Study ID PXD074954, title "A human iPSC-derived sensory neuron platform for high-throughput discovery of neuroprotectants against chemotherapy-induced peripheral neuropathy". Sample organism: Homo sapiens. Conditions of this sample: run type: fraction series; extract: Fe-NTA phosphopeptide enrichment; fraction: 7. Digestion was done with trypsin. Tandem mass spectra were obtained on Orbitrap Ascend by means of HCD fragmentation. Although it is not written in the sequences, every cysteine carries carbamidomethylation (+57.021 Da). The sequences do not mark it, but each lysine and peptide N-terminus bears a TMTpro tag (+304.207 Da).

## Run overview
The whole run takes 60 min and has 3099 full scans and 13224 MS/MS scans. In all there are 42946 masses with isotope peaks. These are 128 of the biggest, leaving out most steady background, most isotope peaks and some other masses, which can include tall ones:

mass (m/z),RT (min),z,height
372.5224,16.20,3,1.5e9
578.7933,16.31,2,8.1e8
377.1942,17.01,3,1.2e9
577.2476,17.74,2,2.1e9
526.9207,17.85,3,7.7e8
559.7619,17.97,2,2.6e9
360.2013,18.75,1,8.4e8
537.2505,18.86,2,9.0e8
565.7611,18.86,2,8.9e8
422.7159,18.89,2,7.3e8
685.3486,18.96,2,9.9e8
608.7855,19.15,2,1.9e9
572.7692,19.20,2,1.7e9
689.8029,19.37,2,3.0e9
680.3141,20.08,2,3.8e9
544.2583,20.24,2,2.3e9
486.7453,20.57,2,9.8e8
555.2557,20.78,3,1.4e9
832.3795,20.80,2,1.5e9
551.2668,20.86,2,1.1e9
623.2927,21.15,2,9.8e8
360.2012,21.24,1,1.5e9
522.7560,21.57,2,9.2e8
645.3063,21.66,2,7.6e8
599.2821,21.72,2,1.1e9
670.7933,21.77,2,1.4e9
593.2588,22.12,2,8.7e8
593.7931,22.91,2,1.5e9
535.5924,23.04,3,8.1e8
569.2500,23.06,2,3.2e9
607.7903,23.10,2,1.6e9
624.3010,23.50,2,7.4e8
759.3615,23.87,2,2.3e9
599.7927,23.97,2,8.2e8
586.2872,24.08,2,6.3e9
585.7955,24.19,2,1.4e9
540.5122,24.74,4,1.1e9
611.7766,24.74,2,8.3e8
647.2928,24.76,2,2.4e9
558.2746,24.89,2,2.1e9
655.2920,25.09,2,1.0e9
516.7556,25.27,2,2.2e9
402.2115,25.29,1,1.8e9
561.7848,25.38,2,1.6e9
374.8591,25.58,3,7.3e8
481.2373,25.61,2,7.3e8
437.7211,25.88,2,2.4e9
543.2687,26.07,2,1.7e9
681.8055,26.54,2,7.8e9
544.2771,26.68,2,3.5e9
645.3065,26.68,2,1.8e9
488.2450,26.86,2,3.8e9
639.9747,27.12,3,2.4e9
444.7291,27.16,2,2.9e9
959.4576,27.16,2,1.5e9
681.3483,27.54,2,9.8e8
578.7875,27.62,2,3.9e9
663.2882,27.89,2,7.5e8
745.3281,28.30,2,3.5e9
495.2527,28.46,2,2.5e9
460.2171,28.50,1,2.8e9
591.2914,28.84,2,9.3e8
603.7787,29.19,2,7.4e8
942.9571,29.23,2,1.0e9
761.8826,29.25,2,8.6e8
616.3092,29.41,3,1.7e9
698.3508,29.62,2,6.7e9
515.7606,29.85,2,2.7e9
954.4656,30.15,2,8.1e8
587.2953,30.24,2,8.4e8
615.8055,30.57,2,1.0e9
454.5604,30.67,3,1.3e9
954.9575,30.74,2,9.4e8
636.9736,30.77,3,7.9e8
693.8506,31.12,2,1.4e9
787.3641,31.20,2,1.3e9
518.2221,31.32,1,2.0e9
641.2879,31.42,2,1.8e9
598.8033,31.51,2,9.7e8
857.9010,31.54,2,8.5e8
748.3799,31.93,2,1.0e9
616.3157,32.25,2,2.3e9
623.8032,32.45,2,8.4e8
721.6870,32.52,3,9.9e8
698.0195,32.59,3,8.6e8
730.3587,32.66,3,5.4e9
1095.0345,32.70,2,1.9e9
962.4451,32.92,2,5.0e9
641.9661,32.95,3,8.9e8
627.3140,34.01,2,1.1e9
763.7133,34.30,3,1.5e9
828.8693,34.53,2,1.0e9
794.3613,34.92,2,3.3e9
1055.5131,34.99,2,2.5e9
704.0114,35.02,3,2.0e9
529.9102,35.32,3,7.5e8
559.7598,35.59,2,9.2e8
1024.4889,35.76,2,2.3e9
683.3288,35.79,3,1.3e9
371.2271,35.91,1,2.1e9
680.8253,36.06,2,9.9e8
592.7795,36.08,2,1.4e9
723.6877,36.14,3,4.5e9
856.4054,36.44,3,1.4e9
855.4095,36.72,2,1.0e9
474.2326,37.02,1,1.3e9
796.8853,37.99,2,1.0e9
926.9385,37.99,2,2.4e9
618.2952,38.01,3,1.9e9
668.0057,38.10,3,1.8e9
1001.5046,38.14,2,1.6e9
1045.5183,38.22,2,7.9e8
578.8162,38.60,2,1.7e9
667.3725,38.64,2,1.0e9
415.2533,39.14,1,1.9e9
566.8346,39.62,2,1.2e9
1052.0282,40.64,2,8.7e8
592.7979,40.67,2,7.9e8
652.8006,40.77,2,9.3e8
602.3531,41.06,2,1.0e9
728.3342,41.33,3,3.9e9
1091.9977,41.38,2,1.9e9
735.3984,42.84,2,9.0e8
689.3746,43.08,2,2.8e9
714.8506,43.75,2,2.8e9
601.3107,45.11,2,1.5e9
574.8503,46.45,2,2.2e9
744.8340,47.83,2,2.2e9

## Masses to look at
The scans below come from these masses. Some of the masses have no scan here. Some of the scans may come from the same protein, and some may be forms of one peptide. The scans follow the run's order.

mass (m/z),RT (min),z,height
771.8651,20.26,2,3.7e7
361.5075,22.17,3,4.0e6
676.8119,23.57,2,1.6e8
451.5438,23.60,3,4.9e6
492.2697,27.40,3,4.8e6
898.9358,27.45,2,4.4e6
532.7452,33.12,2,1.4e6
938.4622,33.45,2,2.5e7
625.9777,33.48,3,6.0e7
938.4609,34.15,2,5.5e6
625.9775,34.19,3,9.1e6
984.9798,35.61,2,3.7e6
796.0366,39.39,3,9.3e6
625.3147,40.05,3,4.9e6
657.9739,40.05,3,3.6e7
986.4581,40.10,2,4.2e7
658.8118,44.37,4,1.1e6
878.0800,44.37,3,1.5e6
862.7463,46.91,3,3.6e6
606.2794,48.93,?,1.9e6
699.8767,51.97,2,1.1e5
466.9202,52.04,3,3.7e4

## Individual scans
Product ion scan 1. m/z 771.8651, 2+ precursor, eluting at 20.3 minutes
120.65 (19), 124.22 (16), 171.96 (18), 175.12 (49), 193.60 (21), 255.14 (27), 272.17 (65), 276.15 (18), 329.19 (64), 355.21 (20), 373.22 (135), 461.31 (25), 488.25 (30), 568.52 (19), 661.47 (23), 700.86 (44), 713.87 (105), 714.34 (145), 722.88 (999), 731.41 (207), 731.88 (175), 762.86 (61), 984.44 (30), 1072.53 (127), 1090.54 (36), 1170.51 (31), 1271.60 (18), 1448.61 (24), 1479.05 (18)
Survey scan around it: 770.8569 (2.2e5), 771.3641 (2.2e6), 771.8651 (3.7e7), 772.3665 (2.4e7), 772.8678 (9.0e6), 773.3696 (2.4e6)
Sequence: RGSGS(ph)PEDTPR, 90%; else RGS(ph)GSPEDTPR, 5%
Positional isomers that this scan does not fully resolve.
Annotated peaks for the leading candidate: 722.88 [precursor-H3PO4²⁺], 731.41 [b5-H3PO4], 714.34 [y6], 373.22 [y3], 1072.53 [b8-H3PO4], 272.17 [y2], 762.86 [precursor-H2O²⁺], 175.12 [y1], 1170.51 [b8], 488.25 [y4], 984.44 [y10-H3PO4], 255.14 [y2-NH3], 461.31 [b1], 355.21 [y3-H2O]

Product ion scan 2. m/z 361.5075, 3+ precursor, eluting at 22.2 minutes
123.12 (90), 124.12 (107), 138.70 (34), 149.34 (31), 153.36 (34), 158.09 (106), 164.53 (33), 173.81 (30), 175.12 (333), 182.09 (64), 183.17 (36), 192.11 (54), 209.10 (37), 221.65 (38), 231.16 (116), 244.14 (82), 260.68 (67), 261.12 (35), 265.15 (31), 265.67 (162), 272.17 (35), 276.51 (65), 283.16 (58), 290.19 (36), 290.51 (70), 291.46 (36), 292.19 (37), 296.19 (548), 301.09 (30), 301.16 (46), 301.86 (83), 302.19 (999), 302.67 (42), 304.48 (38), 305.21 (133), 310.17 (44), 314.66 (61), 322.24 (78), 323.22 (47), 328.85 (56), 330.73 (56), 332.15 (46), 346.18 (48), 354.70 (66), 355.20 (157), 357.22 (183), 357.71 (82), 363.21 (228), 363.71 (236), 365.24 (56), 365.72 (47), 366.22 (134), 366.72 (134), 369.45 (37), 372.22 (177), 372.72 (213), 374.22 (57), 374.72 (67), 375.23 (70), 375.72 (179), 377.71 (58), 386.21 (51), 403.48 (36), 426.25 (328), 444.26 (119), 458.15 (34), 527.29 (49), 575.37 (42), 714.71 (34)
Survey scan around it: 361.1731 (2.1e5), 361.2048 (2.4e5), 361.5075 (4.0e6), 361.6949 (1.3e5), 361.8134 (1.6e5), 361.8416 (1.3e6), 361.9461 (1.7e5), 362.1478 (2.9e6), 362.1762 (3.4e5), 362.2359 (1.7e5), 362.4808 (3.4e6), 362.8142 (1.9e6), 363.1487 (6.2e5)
Sequence: not identified

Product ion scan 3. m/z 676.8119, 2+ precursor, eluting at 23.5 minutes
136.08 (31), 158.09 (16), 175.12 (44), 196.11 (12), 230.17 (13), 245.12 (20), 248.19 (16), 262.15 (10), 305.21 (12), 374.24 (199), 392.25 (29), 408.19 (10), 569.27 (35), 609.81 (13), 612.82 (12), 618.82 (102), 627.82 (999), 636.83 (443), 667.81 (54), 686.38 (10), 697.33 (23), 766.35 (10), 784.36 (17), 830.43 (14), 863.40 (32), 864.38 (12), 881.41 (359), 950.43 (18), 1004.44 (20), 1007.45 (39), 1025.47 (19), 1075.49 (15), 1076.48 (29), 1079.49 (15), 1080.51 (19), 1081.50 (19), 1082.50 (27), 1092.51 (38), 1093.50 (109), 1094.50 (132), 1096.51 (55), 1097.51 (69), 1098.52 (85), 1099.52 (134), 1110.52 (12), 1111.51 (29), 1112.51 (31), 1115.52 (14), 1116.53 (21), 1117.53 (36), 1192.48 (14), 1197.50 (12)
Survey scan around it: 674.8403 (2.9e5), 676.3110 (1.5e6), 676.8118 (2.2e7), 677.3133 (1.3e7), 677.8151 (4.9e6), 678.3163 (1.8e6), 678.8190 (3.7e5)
Sequence: S(ph)PSQGSYSR, 99%
Annotated peaks: 627.82 [precursor-H3PO4²⁺], 881.41 [y8], 667.81 [precursor-H2O²⁺], 175.12 [y1], 569.27 [b2], 863.40 [y8-H2O], 136.08 [Y immonium], 697.33 [y6], 245.12 [y2-NH3], 784.36 [b4], 158.09 [y1-NH3], 830.43 [b6-H3PO4], 305.21 [cleaved tag], 864.38 [y8-NH3], 766.35 [b4-H2O], 408.19 [y3-NH3], 686.38 [b4-H3PO4], 262.15 [y2]

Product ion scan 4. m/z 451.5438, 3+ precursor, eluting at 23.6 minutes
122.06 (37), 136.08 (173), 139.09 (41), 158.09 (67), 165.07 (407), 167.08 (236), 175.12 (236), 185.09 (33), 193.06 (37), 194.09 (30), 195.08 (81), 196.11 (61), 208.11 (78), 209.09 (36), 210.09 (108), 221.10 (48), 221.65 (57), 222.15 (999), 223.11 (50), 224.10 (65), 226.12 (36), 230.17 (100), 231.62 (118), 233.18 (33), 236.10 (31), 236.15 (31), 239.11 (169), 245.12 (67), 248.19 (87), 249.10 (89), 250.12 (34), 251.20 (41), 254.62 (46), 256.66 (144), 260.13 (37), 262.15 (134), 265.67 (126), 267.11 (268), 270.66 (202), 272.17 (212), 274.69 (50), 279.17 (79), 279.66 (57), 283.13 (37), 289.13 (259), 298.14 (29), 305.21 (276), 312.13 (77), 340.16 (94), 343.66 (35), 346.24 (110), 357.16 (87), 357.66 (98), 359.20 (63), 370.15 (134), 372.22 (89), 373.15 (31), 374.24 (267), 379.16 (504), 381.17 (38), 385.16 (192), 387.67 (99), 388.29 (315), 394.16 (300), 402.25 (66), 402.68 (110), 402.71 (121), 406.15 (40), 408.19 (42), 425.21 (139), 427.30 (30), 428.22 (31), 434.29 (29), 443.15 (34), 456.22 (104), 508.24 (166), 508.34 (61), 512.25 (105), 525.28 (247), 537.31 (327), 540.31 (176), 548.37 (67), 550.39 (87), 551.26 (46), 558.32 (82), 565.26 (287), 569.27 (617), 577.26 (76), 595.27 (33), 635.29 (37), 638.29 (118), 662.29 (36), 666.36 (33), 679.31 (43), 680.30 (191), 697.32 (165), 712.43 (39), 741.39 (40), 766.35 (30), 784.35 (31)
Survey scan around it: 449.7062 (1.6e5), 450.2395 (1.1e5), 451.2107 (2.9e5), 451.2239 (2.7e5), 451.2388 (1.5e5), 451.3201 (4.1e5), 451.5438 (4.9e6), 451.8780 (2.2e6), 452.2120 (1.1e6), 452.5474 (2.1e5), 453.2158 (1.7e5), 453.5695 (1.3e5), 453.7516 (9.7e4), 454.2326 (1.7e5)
The same neutral mass as scan 3, at another charge and at about the same time. The peaks in common include scan 3's b2, b4, y1, y2 and y6.
Sequence: S(ph)PSQGSYSR, 98%
Annotated peaks: 569.27 [b2], 305.21 [cleaved tag], 175.12 [y1], 680.30 [y6-NH3], 136.08 [Y immonium], 697.32 [y6], 425.21 [y3], 262.15 [y2], 638.29 [b3-H2O], 512.25 [y4], 340.16 [y6-H2O²⁺], 558.32 [b3-H3PO4], 158.09 [y1-NH3], 245.12 [y2-NH3], 551.26 [b2-H2O], 679.31 [y6-H2O], 408.19 [y3-NH3], 784.35 [b4], 766.35 [b4-H2O]

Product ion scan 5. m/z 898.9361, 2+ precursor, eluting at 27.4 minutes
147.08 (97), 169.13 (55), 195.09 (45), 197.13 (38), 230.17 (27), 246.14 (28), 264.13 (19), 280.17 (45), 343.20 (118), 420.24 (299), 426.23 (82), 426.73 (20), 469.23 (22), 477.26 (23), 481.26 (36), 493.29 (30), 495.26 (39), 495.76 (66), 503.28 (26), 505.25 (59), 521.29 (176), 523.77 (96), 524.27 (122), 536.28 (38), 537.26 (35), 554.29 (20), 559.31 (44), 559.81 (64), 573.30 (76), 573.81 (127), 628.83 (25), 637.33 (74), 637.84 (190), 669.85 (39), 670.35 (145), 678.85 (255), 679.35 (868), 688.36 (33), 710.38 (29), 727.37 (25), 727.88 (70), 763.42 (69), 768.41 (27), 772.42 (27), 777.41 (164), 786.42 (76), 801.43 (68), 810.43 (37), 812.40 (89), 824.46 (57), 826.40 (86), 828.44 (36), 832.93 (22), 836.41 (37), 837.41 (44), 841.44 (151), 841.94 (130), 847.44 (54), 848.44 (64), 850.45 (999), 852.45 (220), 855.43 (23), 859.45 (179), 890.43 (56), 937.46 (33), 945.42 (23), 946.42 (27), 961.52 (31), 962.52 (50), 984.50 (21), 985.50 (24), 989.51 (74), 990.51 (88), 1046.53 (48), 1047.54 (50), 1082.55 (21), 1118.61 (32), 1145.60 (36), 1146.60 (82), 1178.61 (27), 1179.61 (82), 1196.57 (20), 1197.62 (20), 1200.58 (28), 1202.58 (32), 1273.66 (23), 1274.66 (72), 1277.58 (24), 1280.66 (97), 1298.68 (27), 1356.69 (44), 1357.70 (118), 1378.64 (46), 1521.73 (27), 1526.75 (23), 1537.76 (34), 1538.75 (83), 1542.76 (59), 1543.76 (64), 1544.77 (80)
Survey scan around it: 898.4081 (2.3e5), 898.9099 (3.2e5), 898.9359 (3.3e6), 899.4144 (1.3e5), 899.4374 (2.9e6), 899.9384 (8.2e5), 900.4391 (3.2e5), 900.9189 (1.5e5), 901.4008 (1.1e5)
Sequence: DTPPHHGVQT(ph)PVQ, 99%
Annotated peaks: 420.24 [b1], 678.85 [b10-H3PO4²⁺], 852.45 [b5], 521.29 [b2], 524.27 [b7²⁺ 13C], 343.20 [y3], 147.08 [y1], 523.77 [b7²⁺], 990.51 [b6 13C], 426.23 [y4-H3PO4], 573.30 [b8²⁺], 637.33 [b9²⁺], 989.51 [b6], 824.46 [a5], 847.44 [y8-H3PO4], 1047.54 [b7 13C], 1046.53 [b7], 1356.69 [b10-H3PO4], 495.26 [b6²⁺], 1145.60 [b8], 961.52 [a6], 493.29 [a2], 710.38 [y7-H3PO4], 246.14 [y2], 1178.61 [y11-H3PO4], 946.42 [y8 13C], 503.28 [b2-H2O], 727.37 [b11-H3PO4²⁺], 985.50 [y9-H3PO4 13C], 1273.66 [b9], 945.42 [y8], 469.23 [PPHH internal], 984.50 [y9-H3PO4], 554.29 [y5-H3PO4]

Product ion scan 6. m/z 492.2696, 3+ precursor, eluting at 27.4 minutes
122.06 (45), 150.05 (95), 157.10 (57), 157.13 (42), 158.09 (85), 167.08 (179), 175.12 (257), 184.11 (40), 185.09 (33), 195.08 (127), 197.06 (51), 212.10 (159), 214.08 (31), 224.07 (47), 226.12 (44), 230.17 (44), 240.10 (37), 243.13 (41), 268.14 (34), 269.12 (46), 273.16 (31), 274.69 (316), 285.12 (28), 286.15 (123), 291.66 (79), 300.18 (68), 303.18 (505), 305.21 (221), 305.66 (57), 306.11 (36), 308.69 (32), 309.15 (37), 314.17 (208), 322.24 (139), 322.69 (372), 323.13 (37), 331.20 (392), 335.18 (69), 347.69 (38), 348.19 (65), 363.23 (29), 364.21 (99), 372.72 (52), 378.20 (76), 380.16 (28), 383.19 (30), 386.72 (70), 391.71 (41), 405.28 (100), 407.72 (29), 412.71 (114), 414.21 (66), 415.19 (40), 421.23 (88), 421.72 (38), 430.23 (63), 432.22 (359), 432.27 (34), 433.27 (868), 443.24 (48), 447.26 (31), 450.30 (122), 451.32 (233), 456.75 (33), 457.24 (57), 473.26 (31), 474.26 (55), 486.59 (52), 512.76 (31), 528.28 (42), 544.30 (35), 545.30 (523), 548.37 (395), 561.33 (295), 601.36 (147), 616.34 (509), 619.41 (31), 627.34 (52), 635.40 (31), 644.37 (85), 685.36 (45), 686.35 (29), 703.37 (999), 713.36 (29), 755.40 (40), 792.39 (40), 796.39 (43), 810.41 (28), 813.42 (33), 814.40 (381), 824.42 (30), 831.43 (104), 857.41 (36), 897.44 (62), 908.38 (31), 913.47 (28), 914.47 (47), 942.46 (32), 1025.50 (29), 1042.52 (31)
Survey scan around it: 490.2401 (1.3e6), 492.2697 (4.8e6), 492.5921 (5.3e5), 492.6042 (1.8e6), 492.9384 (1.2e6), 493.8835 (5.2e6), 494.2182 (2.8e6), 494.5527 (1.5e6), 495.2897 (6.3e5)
Sequence: QQT(-h2o)QSALEQR, 90%
Annotated peaks: 703.37 [y6], 433.27 [b1], 545.30 [y4], 616.34 [y5], 303.18 [y2], 814.40 [y7-NH3], 432.22 [y3], 561.33 [b2], 175.12 [y1], 305.21 [cleaved tag], 212.10 [QT(-h2o) internal], 286.15 [y2-NH3], 831.43 [y7], 405.28 [a1], 644.37 [b3], 158.09 [y1-NH3], 414.21 [y3-H2O], 897.44 [y8-NH3], 486.59 [precursor-NH3³⁺], 627.34 [b3-NH3], 914.47 [y8], 685.36 [y6-H2O], 528.28 [y4-NH3], 243.13 [LE internal], 184.11 [QT(-h2o)-CO internal], 755.40 [b4-NH3], 415.19 [y3-NH3], 544.30 [b2-NH3], 813.42 [y7-H2O], 273.16 [y4²⁺], 1042.52 [y9], 512.76 [y9-H2O²⁺], 686.35 [y6-NH3], 1025.50 [y9-NH3], 913.47 [b6-NH3]

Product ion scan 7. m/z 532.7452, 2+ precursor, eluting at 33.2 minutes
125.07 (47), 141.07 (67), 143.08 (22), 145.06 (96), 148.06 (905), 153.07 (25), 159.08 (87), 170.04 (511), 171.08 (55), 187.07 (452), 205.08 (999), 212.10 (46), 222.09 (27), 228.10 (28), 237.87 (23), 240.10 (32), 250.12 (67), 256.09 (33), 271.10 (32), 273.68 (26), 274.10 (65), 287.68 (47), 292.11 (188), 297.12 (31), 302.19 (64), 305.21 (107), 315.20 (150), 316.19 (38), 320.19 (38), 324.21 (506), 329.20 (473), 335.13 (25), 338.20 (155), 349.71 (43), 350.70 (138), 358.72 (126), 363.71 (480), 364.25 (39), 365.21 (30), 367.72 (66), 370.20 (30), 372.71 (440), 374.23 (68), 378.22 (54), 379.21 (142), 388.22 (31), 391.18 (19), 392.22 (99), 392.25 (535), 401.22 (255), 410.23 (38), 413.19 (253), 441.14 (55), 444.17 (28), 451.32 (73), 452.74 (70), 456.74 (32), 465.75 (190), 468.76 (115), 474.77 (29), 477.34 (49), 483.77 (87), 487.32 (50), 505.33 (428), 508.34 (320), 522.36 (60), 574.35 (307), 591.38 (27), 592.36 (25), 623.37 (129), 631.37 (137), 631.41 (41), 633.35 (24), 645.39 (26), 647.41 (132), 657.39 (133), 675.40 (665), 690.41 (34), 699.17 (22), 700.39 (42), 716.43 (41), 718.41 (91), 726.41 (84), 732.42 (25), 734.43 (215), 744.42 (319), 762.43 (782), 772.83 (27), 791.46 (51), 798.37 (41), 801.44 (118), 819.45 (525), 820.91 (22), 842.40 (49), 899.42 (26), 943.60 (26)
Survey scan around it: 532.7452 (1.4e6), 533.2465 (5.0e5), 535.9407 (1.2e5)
Sequence: unknown

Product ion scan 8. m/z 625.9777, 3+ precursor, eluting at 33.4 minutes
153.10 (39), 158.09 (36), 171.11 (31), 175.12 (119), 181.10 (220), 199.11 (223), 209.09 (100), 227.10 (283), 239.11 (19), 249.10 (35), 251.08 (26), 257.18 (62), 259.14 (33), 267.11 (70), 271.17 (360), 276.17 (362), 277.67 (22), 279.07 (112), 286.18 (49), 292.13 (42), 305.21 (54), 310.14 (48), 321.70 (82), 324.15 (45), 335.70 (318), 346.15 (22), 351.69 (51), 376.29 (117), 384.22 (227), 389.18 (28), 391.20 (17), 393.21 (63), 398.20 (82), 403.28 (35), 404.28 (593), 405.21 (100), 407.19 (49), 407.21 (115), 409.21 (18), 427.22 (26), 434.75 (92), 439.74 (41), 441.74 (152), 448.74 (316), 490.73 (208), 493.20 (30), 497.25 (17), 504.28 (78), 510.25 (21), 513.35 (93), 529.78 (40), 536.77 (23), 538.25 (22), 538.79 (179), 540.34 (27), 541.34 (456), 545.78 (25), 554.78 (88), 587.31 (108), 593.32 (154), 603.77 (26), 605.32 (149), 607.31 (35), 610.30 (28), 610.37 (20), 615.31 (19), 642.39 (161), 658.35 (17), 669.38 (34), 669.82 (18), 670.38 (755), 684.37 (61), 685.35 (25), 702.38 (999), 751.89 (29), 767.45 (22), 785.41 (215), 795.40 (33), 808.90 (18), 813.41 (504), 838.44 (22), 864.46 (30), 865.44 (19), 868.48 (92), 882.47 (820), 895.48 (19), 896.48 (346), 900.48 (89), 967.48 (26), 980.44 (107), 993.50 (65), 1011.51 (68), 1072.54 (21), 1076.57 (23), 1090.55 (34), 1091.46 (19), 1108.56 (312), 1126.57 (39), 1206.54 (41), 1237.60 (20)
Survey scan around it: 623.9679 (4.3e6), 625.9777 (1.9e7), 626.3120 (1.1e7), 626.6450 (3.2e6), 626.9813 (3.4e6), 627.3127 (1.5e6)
Sequence: VHEPEPT(ph)PTVETR, 99%
Annotated peaks: 702.38 [y6], 882.47 [y8-H3PO4], 670.38 [b3], 404.28 [b1], 541.34 [b2], 276.17 [y2], 271.17 [b2²⁺], 896.48 [b5], 335.70 [b3²⁺], 448.74 [b5²⁺], 1108.56 [y10-H3PO4], 227.10 [EP internal], 384.22 [b4²⁺], 199.11 [PT internal], 181.10 [PT-H2O internal], 785.41 [y7-H3PO4], 490.73 [y8²⁺], 538.79 [b7-H3PO4²⁺], 642.39 [a3], 593.32 [precursor-H3PO4³⁺], 441.74 [y8-H3PO4²⁺], 605.32 [y5], 175.12 [y1], 376.29 [a1], 279.07 [PT(ph) internal], 587.31 [y5-H2O], 980.44 [y8], 405.21 [y3], 209.09 [EP-H2O internal], 513.35 [a2], 868.48 [a5], 554.78 [y10-H3PO4²⁺], 504.28 [y4], 267.11 [HE internal], 1011.51 [y9-H3PO4], 393.21 [y7-H3PO4²⁺], 684.37 [y6-H2O], 305.21 [cleaved tag], 351.69 [y6²⁺], 324.15 [PEP internal], 439.74 [b5-H2O²⁺], 1206.54 [y10], 158.09 [y1-NH3], 249.10 [HE-H2O internal], 259.14 [y2-NH3], 171.11 [PT-CO internal], 493.20 [HEPE internal], 751.89 [b11-H3PO4²⁺], 427.22 [PTVE internal], 251.08 [PT(ph)-CO internal], 603.77 [y10²⁺], 685.35 [y6-NH3], 1076.57 [b7-H3PO4], 1237.60 [y11-H3PO4], 239.11 [HE-CO internal]

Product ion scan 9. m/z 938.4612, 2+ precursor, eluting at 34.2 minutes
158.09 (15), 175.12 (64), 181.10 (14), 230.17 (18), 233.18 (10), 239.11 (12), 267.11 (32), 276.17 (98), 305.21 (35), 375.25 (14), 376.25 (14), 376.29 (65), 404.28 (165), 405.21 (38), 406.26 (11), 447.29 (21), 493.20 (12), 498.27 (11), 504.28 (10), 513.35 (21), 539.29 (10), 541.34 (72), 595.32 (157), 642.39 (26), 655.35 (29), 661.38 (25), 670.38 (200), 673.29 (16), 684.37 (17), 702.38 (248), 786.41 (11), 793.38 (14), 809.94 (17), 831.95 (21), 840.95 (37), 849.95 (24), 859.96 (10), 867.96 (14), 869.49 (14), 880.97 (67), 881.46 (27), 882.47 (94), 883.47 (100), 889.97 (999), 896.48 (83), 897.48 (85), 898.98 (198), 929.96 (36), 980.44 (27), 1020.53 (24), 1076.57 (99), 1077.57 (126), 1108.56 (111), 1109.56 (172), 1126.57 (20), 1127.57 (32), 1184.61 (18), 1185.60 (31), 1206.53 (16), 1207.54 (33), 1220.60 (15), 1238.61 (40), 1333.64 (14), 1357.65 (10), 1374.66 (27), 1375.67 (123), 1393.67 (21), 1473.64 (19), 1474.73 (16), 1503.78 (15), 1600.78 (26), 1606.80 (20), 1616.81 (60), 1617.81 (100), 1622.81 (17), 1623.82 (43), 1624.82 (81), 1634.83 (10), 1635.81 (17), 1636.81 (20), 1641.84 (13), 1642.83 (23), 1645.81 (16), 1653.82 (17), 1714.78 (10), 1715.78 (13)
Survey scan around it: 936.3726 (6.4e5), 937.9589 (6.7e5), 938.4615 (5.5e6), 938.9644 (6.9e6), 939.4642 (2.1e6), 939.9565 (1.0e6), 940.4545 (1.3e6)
Same neutral mass as scan 8, in a different charge state. The peaks in common include scan 8's b5, y1, y2, y3, y4, y6, y8 and y10.
Sequence: VHEPEPT(ph)PTVETR, 99%
Annotated peaks: 702.38 [y6], 670.38 [b3], 404.28 [b1], 1077.57 [b7-H3PO4 13C], 1108.56 [y10-H3PO4], 883.47 [y8-H3PO4 13C], 1076.57 [b7-H3PO4], 276.17 [y2], 882.47 [y8-H3PO4], 897.48 [b5 13C], 896.48 [b5], 541.34 [b2], 376.29 [a1], 175.12 [y1], 405.21 [y3], 305.21 [cleaved tag], 980.44 [y8], 1374.66 [y12-H3PO4], 642.39 [a3], 513.35 [a2], 684.37 [y6-H2O], 1206.53 [y10], 158.09 [y1-NH3], 493.20 [HEPE internal], 504.28 [y4]

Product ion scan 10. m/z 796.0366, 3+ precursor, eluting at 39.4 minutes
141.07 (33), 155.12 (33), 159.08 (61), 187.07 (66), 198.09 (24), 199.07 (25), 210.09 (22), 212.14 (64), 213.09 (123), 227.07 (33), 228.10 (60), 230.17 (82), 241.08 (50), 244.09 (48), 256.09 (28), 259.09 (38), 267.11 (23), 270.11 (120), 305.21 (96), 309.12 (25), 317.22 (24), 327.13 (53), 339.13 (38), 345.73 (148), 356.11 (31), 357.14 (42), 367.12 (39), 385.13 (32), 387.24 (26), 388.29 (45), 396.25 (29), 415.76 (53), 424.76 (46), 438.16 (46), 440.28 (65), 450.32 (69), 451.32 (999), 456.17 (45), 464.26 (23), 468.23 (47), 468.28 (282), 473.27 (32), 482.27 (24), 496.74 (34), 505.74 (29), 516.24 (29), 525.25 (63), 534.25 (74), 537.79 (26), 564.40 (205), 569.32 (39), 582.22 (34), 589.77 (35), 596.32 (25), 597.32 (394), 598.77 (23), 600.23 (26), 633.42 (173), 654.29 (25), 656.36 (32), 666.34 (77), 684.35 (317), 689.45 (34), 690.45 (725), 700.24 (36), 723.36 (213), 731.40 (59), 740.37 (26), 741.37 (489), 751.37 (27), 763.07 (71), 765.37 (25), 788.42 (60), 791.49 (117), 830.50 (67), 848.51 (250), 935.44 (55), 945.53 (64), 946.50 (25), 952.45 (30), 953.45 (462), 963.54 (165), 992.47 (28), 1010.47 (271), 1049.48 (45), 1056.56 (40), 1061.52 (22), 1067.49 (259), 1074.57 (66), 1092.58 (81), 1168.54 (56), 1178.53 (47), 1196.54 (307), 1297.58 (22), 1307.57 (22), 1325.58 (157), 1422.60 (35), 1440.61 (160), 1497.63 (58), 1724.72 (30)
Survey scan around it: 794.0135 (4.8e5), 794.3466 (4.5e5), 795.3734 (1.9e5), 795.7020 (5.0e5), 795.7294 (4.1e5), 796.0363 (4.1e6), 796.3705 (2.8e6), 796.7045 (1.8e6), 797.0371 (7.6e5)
Sequence: YESGPDGGEEDGTGS(ph)LK, 99%
Annotated peaks: 451.32 [y1], 690.45 [y4-H3PO4], 741.37 [b4], 953.45 [b6], 597.32 [b2], 684.35 [b3], 1196.54 [b9], 468.28 [b1], 1010.47 [b7], 1067.49 [b8], 848.51 [y6-H3PO4], 723.36 [b4-H2O], 564.40 [y2], 633.42 [y3-H3PO4], 963.54 [y7-H3PO4], 1440.61 [b11], 1325.58 [b10], 345.73 [y4-H3PO4²⁺], 213.09 [PD internal], 270.11 [GPD internal], 791.49 [y5-H3PO4], 305.21 [cleaved tag], 1092.58 [y8-H3PO4], 666.34 [b3-H2O], 187.07 [GE internal], 440.28 [a1], 159.08 [GT internal], 788.42 [y4], 731.40 [y3], 1497.63 [b12], 1168.54 [a9], 935.44 [b6-H2O], 327.13 [GPDG internal], 241.08 [EE-H2O internal], 244.09 [GGE internal], 1178.53 [b9-H2O], 424.76 [y6-H3PO4²⁺], 456.17 [PDGGE internal], 1049.48 [b8-H2O], 357.14 [SGPD internal], 569.32 [a2], 259.09 [EE internal], 1422.60 [b11-H2O], 141.07 [GT-H2O internal], 656.36 [a3], 1724.72 [b15-H3PO4], 396.25 [y5-H3PO4²⁺], 992.47 [b7-H2O], 946.50 [y6], 482.27 [y7-H3PO4²⁺], 317.22 [y3-H3PO4²⁺], 1061.52 [y7], 1297.58 [a10], 1307.57 [b10-H2O]

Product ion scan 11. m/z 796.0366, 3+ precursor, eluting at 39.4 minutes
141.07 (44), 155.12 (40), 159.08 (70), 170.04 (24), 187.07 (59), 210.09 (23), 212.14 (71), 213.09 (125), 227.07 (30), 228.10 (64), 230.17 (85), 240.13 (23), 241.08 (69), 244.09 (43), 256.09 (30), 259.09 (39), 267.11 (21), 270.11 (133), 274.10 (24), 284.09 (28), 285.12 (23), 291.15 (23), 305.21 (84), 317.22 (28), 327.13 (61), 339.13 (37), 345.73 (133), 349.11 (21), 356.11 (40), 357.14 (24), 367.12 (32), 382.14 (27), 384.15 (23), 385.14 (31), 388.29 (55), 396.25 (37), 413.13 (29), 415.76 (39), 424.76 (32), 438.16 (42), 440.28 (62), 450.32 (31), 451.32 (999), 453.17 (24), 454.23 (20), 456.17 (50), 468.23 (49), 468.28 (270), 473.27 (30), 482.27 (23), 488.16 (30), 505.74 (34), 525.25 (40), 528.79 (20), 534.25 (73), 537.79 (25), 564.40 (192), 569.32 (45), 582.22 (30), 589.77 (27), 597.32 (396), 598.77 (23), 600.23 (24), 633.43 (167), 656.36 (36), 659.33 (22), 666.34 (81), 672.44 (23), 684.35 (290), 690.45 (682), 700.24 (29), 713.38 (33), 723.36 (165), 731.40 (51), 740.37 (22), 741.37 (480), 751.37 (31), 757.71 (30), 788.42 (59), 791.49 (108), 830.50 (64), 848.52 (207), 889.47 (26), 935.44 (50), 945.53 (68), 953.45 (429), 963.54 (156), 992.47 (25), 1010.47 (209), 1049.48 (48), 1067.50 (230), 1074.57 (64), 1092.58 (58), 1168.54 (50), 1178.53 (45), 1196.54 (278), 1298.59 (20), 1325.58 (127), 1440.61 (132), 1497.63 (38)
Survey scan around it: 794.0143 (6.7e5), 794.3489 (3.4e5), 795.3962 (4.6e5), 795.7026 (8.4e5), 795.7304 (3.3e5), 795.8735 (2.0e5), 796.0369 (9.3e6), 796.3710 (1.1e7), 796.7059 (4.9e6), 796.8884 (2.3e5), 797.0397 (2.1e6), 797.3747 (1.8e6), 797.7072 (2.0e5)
Same precursor as scan 10 and at about the same time. The peaks in common include that scan's b9, b10, b11, b12, y1, y2, y3 and y4.
Sequence: YESGPDGGEEDGTGS(ph)LK, 99%
Annotated peaks: 451.32 [y1], 690.45 [y4-H3PO4], 741.37 [b4], 953.45 [b6], 597.32 [b2], 684.35 [b3], 1196.54 [b9], 468.28 [b1], 1067.50 [b8], 1010.47 [b7], 848.52 [y6-H3PO4], 564.40 [y2], 633.43 [y3-H3PO4], 723.36 [b4-H2O], 963.54 [y7-H3PO4], 345.73 [y4-H3PO4²⁺], 270.11 [GPD internal], 1440.61 [b11], 1325.58 [b10], 213.09 [PD internal], 791.49 [y5-H3PO4], 305.21 [cleaved tag], 666.34 [b3-H2O], 159.08 [GT internal], 241.08 [EE-H2O internal], 440.28 [a1], 327.13 [GPDG internal], 788.42 [y4], 187.07 [GE internal], 1092.58 [y8-H3PO4], 731.40 [y3], 935.44 [b6-H2O], 1168.54 [a9], 456.17 [PDGGE internal], 1049.48 [b8-H2O], 1178.53 [b9-H2O], 569.32 [a2], 141.07 [GT-H2O internal], 244.09 [GGE internal], 259.09 [EE internal], 1497.63 [b12], 396.25 [y5-H3PO4²⁺], 656.36 [a3], 713.38 [a4], 424.76 [y6-H3PO4²⁺], 256.09 [ESG-H2O internal], 317.22 [y3-H3PO4²⁺], 889.47 [y5], 992.47 [b7-H2O], 357.14 [SGPD internal], 274.10 [ESG internal], 482.27 [y7-H3PO4²⁺]

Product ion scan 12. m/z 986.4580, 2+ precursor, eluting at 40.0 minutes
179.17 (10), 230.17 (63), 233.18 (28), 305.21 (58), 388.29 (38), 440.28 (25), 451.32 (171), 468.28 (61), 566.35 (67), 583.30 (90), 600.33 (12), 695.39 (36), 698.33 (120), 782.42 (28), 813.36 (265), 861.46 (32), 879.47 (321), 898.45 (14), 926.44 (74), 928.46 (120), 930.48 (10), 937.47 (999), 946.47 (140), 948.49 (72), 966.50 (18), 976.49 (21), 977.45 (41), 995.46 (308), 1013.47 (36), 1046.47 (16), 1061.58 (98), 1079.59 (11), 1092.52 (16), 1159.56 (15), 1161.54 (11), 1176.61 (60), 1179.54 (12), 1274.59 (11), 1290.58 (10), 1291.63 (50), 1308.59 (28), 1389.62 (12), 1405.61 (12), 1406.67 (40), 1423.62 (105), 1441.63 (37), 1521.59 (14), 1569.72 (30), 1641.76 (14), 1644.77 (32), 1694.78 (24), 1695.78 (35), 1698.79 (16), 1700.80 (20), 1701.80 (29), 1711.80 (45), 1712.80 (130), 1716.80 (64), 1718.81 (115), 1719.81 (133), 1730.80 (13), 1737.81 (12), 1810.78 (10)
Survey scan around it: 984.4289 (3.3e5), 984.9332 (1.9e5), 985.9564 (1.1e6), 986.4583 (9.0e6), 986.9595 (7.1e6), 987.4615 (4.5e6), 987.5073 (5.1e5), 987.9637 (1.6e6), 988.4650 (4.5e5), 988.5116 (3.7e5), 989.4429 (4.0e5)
Sequence: YDDDIS(ph)PSEDK, 99%
Annotated peaks: 937.47 [precursor-H3PO4²⁺], 879.47 [y5], 995.46 [b6-H3PO4], 813.36 [b4], 451.32 [y1], 698.33 [b3], 1423.62 [b10-H3PO4], 1061.58 [y7-H3PO4], 583.30 [b2], 926.44 [b5], 948.49 [y6-H3PO4], 566.35 [y2], 468.28 [b1], 1176.61 [y8-H3PO4], 305.21 [cleaved tag], 1291.63 [y9-H3PO4], 977.45 [precursor-H2O²⁺], 1406.67 [y10-H3PO4], 695.39 [y3], 861.46 [y5-H2O], 1308.59 [b9-H3PO4], 782.42 [y4], 440.28 [a1], 1092.52 [b7-H3PO4], 1046.47 [y6], 1159.56 [y7], 898.45 [a5], 1521.59 [b10], 1179.54 [b8-H3PO4], 1389.62 [y9], 1274.59 [y8]

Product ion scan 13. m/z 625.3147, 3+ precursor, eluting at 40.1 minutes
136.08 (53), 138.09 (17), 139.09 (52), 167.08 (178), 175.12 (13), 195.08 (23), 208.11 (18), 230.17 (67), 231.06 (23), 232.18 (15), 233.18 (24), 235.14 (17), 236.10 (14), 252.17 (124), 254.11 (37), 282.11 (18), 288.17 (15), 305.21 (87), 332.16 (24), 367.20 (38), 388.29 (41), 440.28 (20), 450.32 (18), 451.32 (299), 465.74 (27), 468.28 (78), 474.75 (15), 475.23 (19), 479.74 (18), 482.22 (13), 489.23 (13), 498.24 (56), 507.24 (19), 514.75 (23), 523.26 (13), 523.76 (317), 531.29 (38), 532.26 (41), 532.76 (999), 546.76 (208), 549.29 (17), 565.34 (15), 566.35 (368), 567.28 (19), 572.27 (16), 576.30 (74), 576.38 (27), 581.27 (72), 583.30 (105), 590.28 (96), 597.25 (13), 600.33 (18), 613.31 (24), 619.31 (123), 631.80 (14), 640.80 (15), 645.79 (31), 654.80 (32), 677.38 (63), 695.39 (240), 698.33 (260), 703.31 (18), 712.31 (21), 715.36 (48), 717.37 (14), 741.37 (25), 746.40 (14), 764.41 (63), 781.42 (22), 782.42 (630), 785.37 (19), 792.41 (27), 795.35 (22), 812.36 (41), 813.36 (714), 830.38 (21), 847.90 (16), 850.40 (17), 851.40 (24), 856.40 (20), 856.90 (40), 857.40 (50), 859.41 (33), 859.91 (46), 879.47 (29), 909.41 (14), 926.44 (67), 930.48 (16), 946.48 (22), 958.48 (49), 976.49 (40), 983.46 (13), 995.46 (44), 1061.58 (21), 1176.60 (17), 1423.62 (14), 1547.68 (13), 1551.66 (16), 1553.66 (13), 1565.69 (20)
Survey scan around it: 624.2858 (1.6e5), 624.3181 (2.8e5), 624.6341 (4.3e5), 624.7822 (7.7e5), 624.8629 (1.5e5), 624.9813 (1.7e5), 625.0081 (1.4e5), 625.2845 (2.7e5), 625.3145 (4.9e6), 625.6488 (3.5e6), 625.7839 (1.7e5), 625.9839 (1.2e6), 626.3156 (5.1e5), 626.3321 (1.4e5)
Compared with scan 12, this peptide measures about 97.98 Da lighter. Recurring here: scan 12's b3, b4, b5, y1, y2, y3, y4 and y5. Shifted by that mass: scan 12's b10 to 1423.62, y7 to 1061.58, y8 to 1176.60.
Sequence: YDDDIS(-h2o)PSEDK, 85%
Annotated peaks: 813.36 [b4], 782.42 [y4], 566.35 [y2], 451.32 [y1], 698.33 [b3], 695.39 [y3], 167.08 [S(-h2o)P internal], 619.31 [precursor-H2O³⁺], 583.30 [b2], 305.21 [cleaved tag], 468.28 [b1], 926.44 [b5], 764.41 [y4-H2O], 677.38 [y3-H2O], 136.08 [Y immonium], 139.09 [S(-h2o)P-CO internal], 995.46 [b6], 531.29 [y7²⁺], 367.20 [IS(-h2o)PS internal], 254.11 [S(-h2o)PS internal], 879.47 [y5], 465.74 [y6-H2O²⁺], 231.06 [DD internal], 795.35 [b4-H2O], 1061.58 [y7], 440.28 [a1], 785.37 [a4], 1176.60 [y8], 930.48 [y6-H2O], 474.75 [y6²⁺], 1423.62 [b10], 236.10 [S(-h2o)PS-H2O internal]

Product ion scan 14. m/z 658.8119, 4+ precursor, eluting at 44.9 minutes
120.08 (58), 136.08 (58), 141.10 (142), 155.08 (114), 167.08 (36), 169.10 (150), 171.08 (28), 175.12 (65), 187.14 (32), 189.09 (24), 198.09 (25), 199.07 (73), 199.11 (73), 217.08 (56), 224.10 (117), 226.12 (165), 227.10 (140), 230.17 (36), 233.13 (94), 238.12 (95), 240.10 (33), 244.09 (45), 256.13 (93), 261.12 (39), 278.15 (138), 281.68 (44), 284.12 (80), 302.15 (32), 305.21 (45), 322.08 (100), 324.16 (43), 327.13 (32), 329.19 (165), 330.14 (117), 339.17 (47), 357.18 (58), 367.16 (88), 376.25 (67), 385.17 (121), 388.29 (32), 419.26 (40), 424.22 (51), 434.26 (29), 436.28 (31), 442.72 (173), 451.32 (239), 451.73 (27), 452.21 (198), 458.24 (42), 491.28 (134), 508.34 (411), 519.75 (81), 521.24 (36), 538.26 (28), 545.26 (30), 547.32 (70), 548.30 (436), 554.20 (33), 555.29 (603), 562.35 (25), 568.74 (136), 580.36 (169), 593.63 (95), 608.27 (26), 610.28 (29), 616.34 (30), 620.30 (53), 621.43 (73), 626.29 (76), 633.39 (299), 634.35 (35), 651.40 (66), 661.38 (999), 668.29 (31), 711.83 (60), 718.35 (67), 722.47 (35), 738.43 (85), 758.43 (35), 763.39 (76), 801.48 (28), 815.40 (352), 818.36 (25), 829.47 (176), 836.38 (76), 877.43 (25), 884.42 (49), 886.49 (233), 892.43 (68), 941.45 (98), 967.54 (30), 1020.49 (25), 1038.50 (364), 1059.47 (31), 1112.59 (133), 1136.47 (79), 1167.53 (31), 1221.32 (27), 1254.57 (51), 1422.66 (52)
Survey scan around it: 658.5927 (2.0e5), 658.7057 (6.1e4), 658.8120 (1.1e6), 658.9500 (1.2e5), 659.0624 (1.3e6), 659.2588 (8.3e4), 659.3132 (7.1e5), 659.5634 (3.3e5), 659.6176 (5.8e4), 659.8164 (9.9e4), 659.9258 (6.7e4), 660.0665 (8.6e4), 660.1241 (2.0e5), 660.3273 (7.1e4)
Sequence: AN(deam)GLPAGPEPASEPGS(ph)PYPEGPR, 90%
Annotated peaks: 661.38 [b4], 555.29 [y5], 548.30 [b3], 1038.50 [y10-H3PO4], 815.40 [y7], 633.39 [a4], 886.49 [b7], 452.21 [PAGPE internal], 829.47 [b6], 442.72 [y8-H3PO4²⁺], 329.19 [y3], 226.12 [PAG internal], 169.10 [PA internal], 141.10 [PA-CO internal], 227.10 [PE internal], 278.15 [y5²⁺], 568.74 [y10²⁺], 491.28 [b2], 1112.59 [b9], 385.17 [EPAS internal], 155.08 [GP internal], 322.08 [PGS(ph) internal], 941.45 [y9-H3PO4], 238.12 [PAS-H2O internal], 233.13 [PY-CO internal], 256.13 [PAS internal], 519.75 [y10-H3PO4²⁺], 284.12 [GPE internal], 1136.47 [y10], 199.07 [SE-H2O internal], 199.11 [PE-CO internal], 718.35 [y6], 376.25 [b1], 175.12 [y1], 711.83 [y14-H3PO4²⁺], 136.08 [Y immonium], 217.08 [SE internal], 1422.66 [y14-H3PO4], 1254.57 [y12-H3PO4], 884.42 [y8-H3PO4], 305.21 [cleaved tag], 324.16 [PEP internal], 458.24 [y4], 261.12 [PY internal], 758.43 [b5], 1167.53 [y11-H3PO4], 538.26 [y5-NH3], 801.48 [a6], 189.09 [SE-CO internal]

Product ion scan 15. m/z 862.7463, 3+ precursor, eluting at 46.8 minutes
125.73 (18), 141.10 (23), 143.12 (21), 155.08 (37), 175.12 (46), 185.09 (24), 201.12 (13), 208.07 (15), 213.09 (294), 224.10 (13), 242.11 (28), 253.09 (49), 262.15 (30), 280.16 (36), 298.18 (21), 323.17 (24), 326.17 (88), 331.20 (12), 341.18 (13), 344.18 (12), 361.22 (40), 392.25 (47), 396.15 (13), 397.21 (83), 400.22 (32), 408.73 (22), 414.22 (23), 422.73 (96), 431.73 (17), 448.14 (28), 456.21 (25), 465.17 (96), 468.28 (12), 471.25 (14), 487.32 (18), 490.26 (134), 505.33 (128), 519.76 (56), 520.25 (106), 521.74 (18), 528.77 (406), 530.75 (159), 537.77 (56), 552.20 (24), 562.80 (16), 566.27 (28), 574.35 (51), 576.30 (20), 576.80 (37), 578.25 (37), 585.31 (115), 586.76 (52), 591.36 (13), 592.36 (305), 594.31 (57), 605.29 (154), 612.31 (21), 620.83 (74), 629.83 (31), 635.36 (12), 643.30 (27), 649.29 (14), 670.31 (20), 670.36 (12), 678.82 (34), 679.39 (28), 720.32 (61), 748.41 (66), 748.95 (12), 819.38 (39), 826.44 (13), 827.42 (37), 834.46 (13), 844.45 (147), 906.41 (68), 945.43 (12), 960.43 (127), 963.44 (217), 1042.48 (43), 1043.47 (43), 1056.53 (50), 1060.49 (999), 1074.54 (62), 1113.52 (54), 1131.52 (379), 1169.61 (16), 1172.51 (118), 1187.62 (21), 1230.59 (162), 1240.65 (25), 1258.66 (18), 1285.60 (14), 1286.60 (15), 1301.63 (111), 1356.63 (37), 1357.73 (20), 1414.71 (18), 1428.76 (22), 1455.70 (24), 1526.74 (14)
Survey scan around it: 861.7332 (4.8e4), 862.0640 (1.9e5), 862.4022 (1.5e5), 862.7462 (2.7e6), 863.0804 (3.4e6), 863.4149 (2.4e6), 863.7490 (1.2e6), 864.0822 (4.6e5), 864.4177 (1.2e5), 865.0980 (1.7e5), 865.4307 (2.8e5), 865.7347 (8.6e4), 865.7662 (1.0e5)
Sequence: SISSS(ph)NPDLAVAPGSVDDEVSR, 80%; else SISS(ph)SNPDLAVAPGSVDDEVSR, 15%
Positional isomers that this scan does not fully resolve.
Annotated peaks for the leading candidate: 1060.49 [y10], 1131.52 [y11], 592.36 [b3], 213.09 [PD internal], 963.44 [y9], 1230.59 [y12], 530.75 [y10²⁺], 605.29 [y5], 490.26 [y4], 505.33 [b2], 960.43 [b6], 1172.51 [b8], 1301.63 [y13], 326.17 [PDL internal], 397.21 [PDLA internal], 906.41 [y8], 748.41 [b5-H3PO4], 1074.54 [b8-H3PO4], 720.32 [y6], 1113.52 [y11-H2O], 574.35 [b3-H2O], 392.25 [b1], 175.12 [y1], 1043.47 [y10-H2O 13C], 1042.48 [y10-H2O], 361.22 [y3], 819.38 [y7], 1356.63 [b10], 155.08 [PG internal], 262.15 [y2], 242.11 [PGS internal], 679.39 [b4], 566.27 [y11²⁺], 456.21 [PGSVD internal], 185.09 [PD-CO internal], 1455.70 [b11], 1428.76 [b12-H3PO4], 1187.62 [b9-H3PO4], 1357.73 [b11-H3PO4], 1258.66 [b10-H3PO4], 487.32 [b2-H2O], 1414.71 [y14], 521.74 [y10-H2O²⁺], 1286.60 [b9 13C], 1285.60 [b9], 1526.74 [b12], 341.18 [PGSV internal], 224.10 [PGS-H2O internal], 201.12 [IS internal], 945.43 [y9-H2O]

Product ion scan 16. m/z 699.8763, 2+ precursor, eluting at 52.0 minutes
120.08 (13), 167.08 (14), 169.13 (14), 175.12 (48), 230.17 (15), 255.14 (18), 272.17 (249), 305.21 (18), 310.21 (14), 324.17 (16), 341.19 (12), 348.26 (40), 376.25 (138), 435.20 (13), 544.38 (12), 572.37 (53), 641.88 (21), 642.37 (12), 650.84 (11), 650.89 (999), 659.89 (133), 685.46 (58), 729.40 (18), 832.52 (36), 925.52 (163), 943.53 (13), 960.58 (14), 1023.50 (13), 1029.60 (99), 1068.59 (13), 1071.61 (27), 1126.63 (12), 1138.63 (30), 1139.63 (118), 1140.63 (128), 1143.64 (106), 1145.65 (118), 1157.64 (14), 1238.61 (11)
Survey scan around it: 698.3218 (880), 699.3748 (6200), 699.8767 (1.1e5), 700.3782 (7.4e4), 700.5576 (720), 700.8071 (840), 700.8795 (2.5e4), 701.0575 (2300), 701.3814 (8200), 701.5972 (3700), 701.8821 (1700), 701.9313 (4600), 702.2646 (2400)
Sequence: APVLFQS(ph)PR, 99%
Annotated peaks: 650.89 [precursor-H3PO4²⁺], 272.17 [y2], 925.52 [y8-H3PO4], 376.25 [b1], 1029.60 [b7-H3PO4], 685.46 [b4], 572.37 [b3], 175.12 [y1], 348.26 [a1], 832.52 [b5], 305.21 [cleaved tag], 729.40 [y6-H3PO4], 255.14 [y2-NH3], 310.21 [PVL internal], 960.58 [b6], 1023.50 [y8], 120.08 [F immonium], 341.19 [y3-H3PO4], 544.38 [a3]

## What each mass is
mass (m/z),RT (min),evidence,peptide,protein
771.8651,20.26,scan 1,RGSGS(ph)PEDTPR (site uncertain),DOCK6
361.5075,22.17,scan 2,no label,-
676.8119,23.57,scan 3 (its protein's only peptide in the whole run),S(ph)PSQGSYSR,PLEKHA6 (rests on one peptide)
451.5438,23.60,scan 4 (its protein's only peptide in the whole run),S(ph)PSQGSYSR,PLEKHA6 (rests on one peptide)
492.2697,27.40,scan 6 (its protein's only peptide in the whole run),QQT(-h2o)QSALEQR,C2CD5 (rests on one peptide)
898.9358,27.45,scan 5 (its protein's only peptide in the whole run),DTPPHHGVQT(ph)PVQ,POU3F2 (rests on one peptide)
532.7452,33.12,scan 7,no label,-
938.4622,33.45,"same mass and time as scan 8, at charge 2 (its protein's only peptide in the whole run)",VHEPEPT(ph)PTVETR,SLC16A2 (rests on one peptide)
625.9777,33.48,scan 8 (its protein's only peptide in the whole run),VHEPEPT(ph)PTVETR,SLC16A2 (rests on one peptide)
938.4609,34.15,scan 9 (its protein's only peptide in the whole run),VHEPEPT(ph)PTVETR,SLC16A2 (rests on one peptide)
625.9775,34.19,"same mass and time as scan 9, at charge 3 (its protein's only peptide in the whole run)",VHEPEPT(ph)PTVETR,SLC16A2 (rests on one peptide)
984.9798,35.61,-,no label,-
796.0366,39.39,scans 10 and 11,YESGPDGGEEDGTGS(ph)LK,KLC1
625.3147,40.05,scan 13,YDDDIS(-h2o)PSEDK,KLC1 (or a close relative)
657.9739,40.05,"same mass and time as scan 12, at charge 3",YDDDIS(ph)PSEDK,KLC1 (or a close relative)
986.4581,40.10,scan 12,YDDDIS(ph)PSEDK,KLC1 (or a close relative)
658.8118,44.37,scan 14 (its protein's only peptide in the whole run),AN(deam)GLPAGPEPASEPGS(ph)PYPEGPR,PLEKHA6 (rests on one peptide)
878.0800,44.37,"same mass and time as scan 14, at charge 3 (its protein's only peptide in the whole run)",AN(deam)GLPAGPEPASEPGS(ph)PYPEGPR,PLEKHA6 (rests on one peptide)
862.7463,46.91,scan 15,SISSS(ph)NPDLAVAPGSVDDEVSR (site uncertain),DOCK6
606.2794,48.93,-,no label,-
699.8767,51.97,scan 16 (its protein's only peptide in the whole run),APVLFQS(ph)PR,ZSCAN29 (rests on one peptide)
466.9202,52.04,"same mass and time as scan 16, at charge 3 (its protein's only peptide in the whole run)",APVLFQS(ph)PR,ZSCAN29 (rests on one peptide)

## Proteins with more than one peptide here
- Scans 1 and 15: 2 peptides of Dedicator of cytokinesis protein 6 (DOCK6, Q96HP0). These scans cover residues 174-184 and 880-901 of its 2047 residues.
- Scans 3, 4 and 14: 2 peptides of Pleckstrin homology domain-containing family A member 6 (PLEKHA6, Q9Y2H5). These scans cover residues 236-258 and 459-467 of its 1048 residues.
- Scans 10, 11, 12 and 13: 2 peptides of Isoform N of Kinesin light chain 1 (KLC1, Q07866-6). These scans cover residues 157-167 and 532-548 of its 628 residues. 1 of the peptides could also come from a close relative.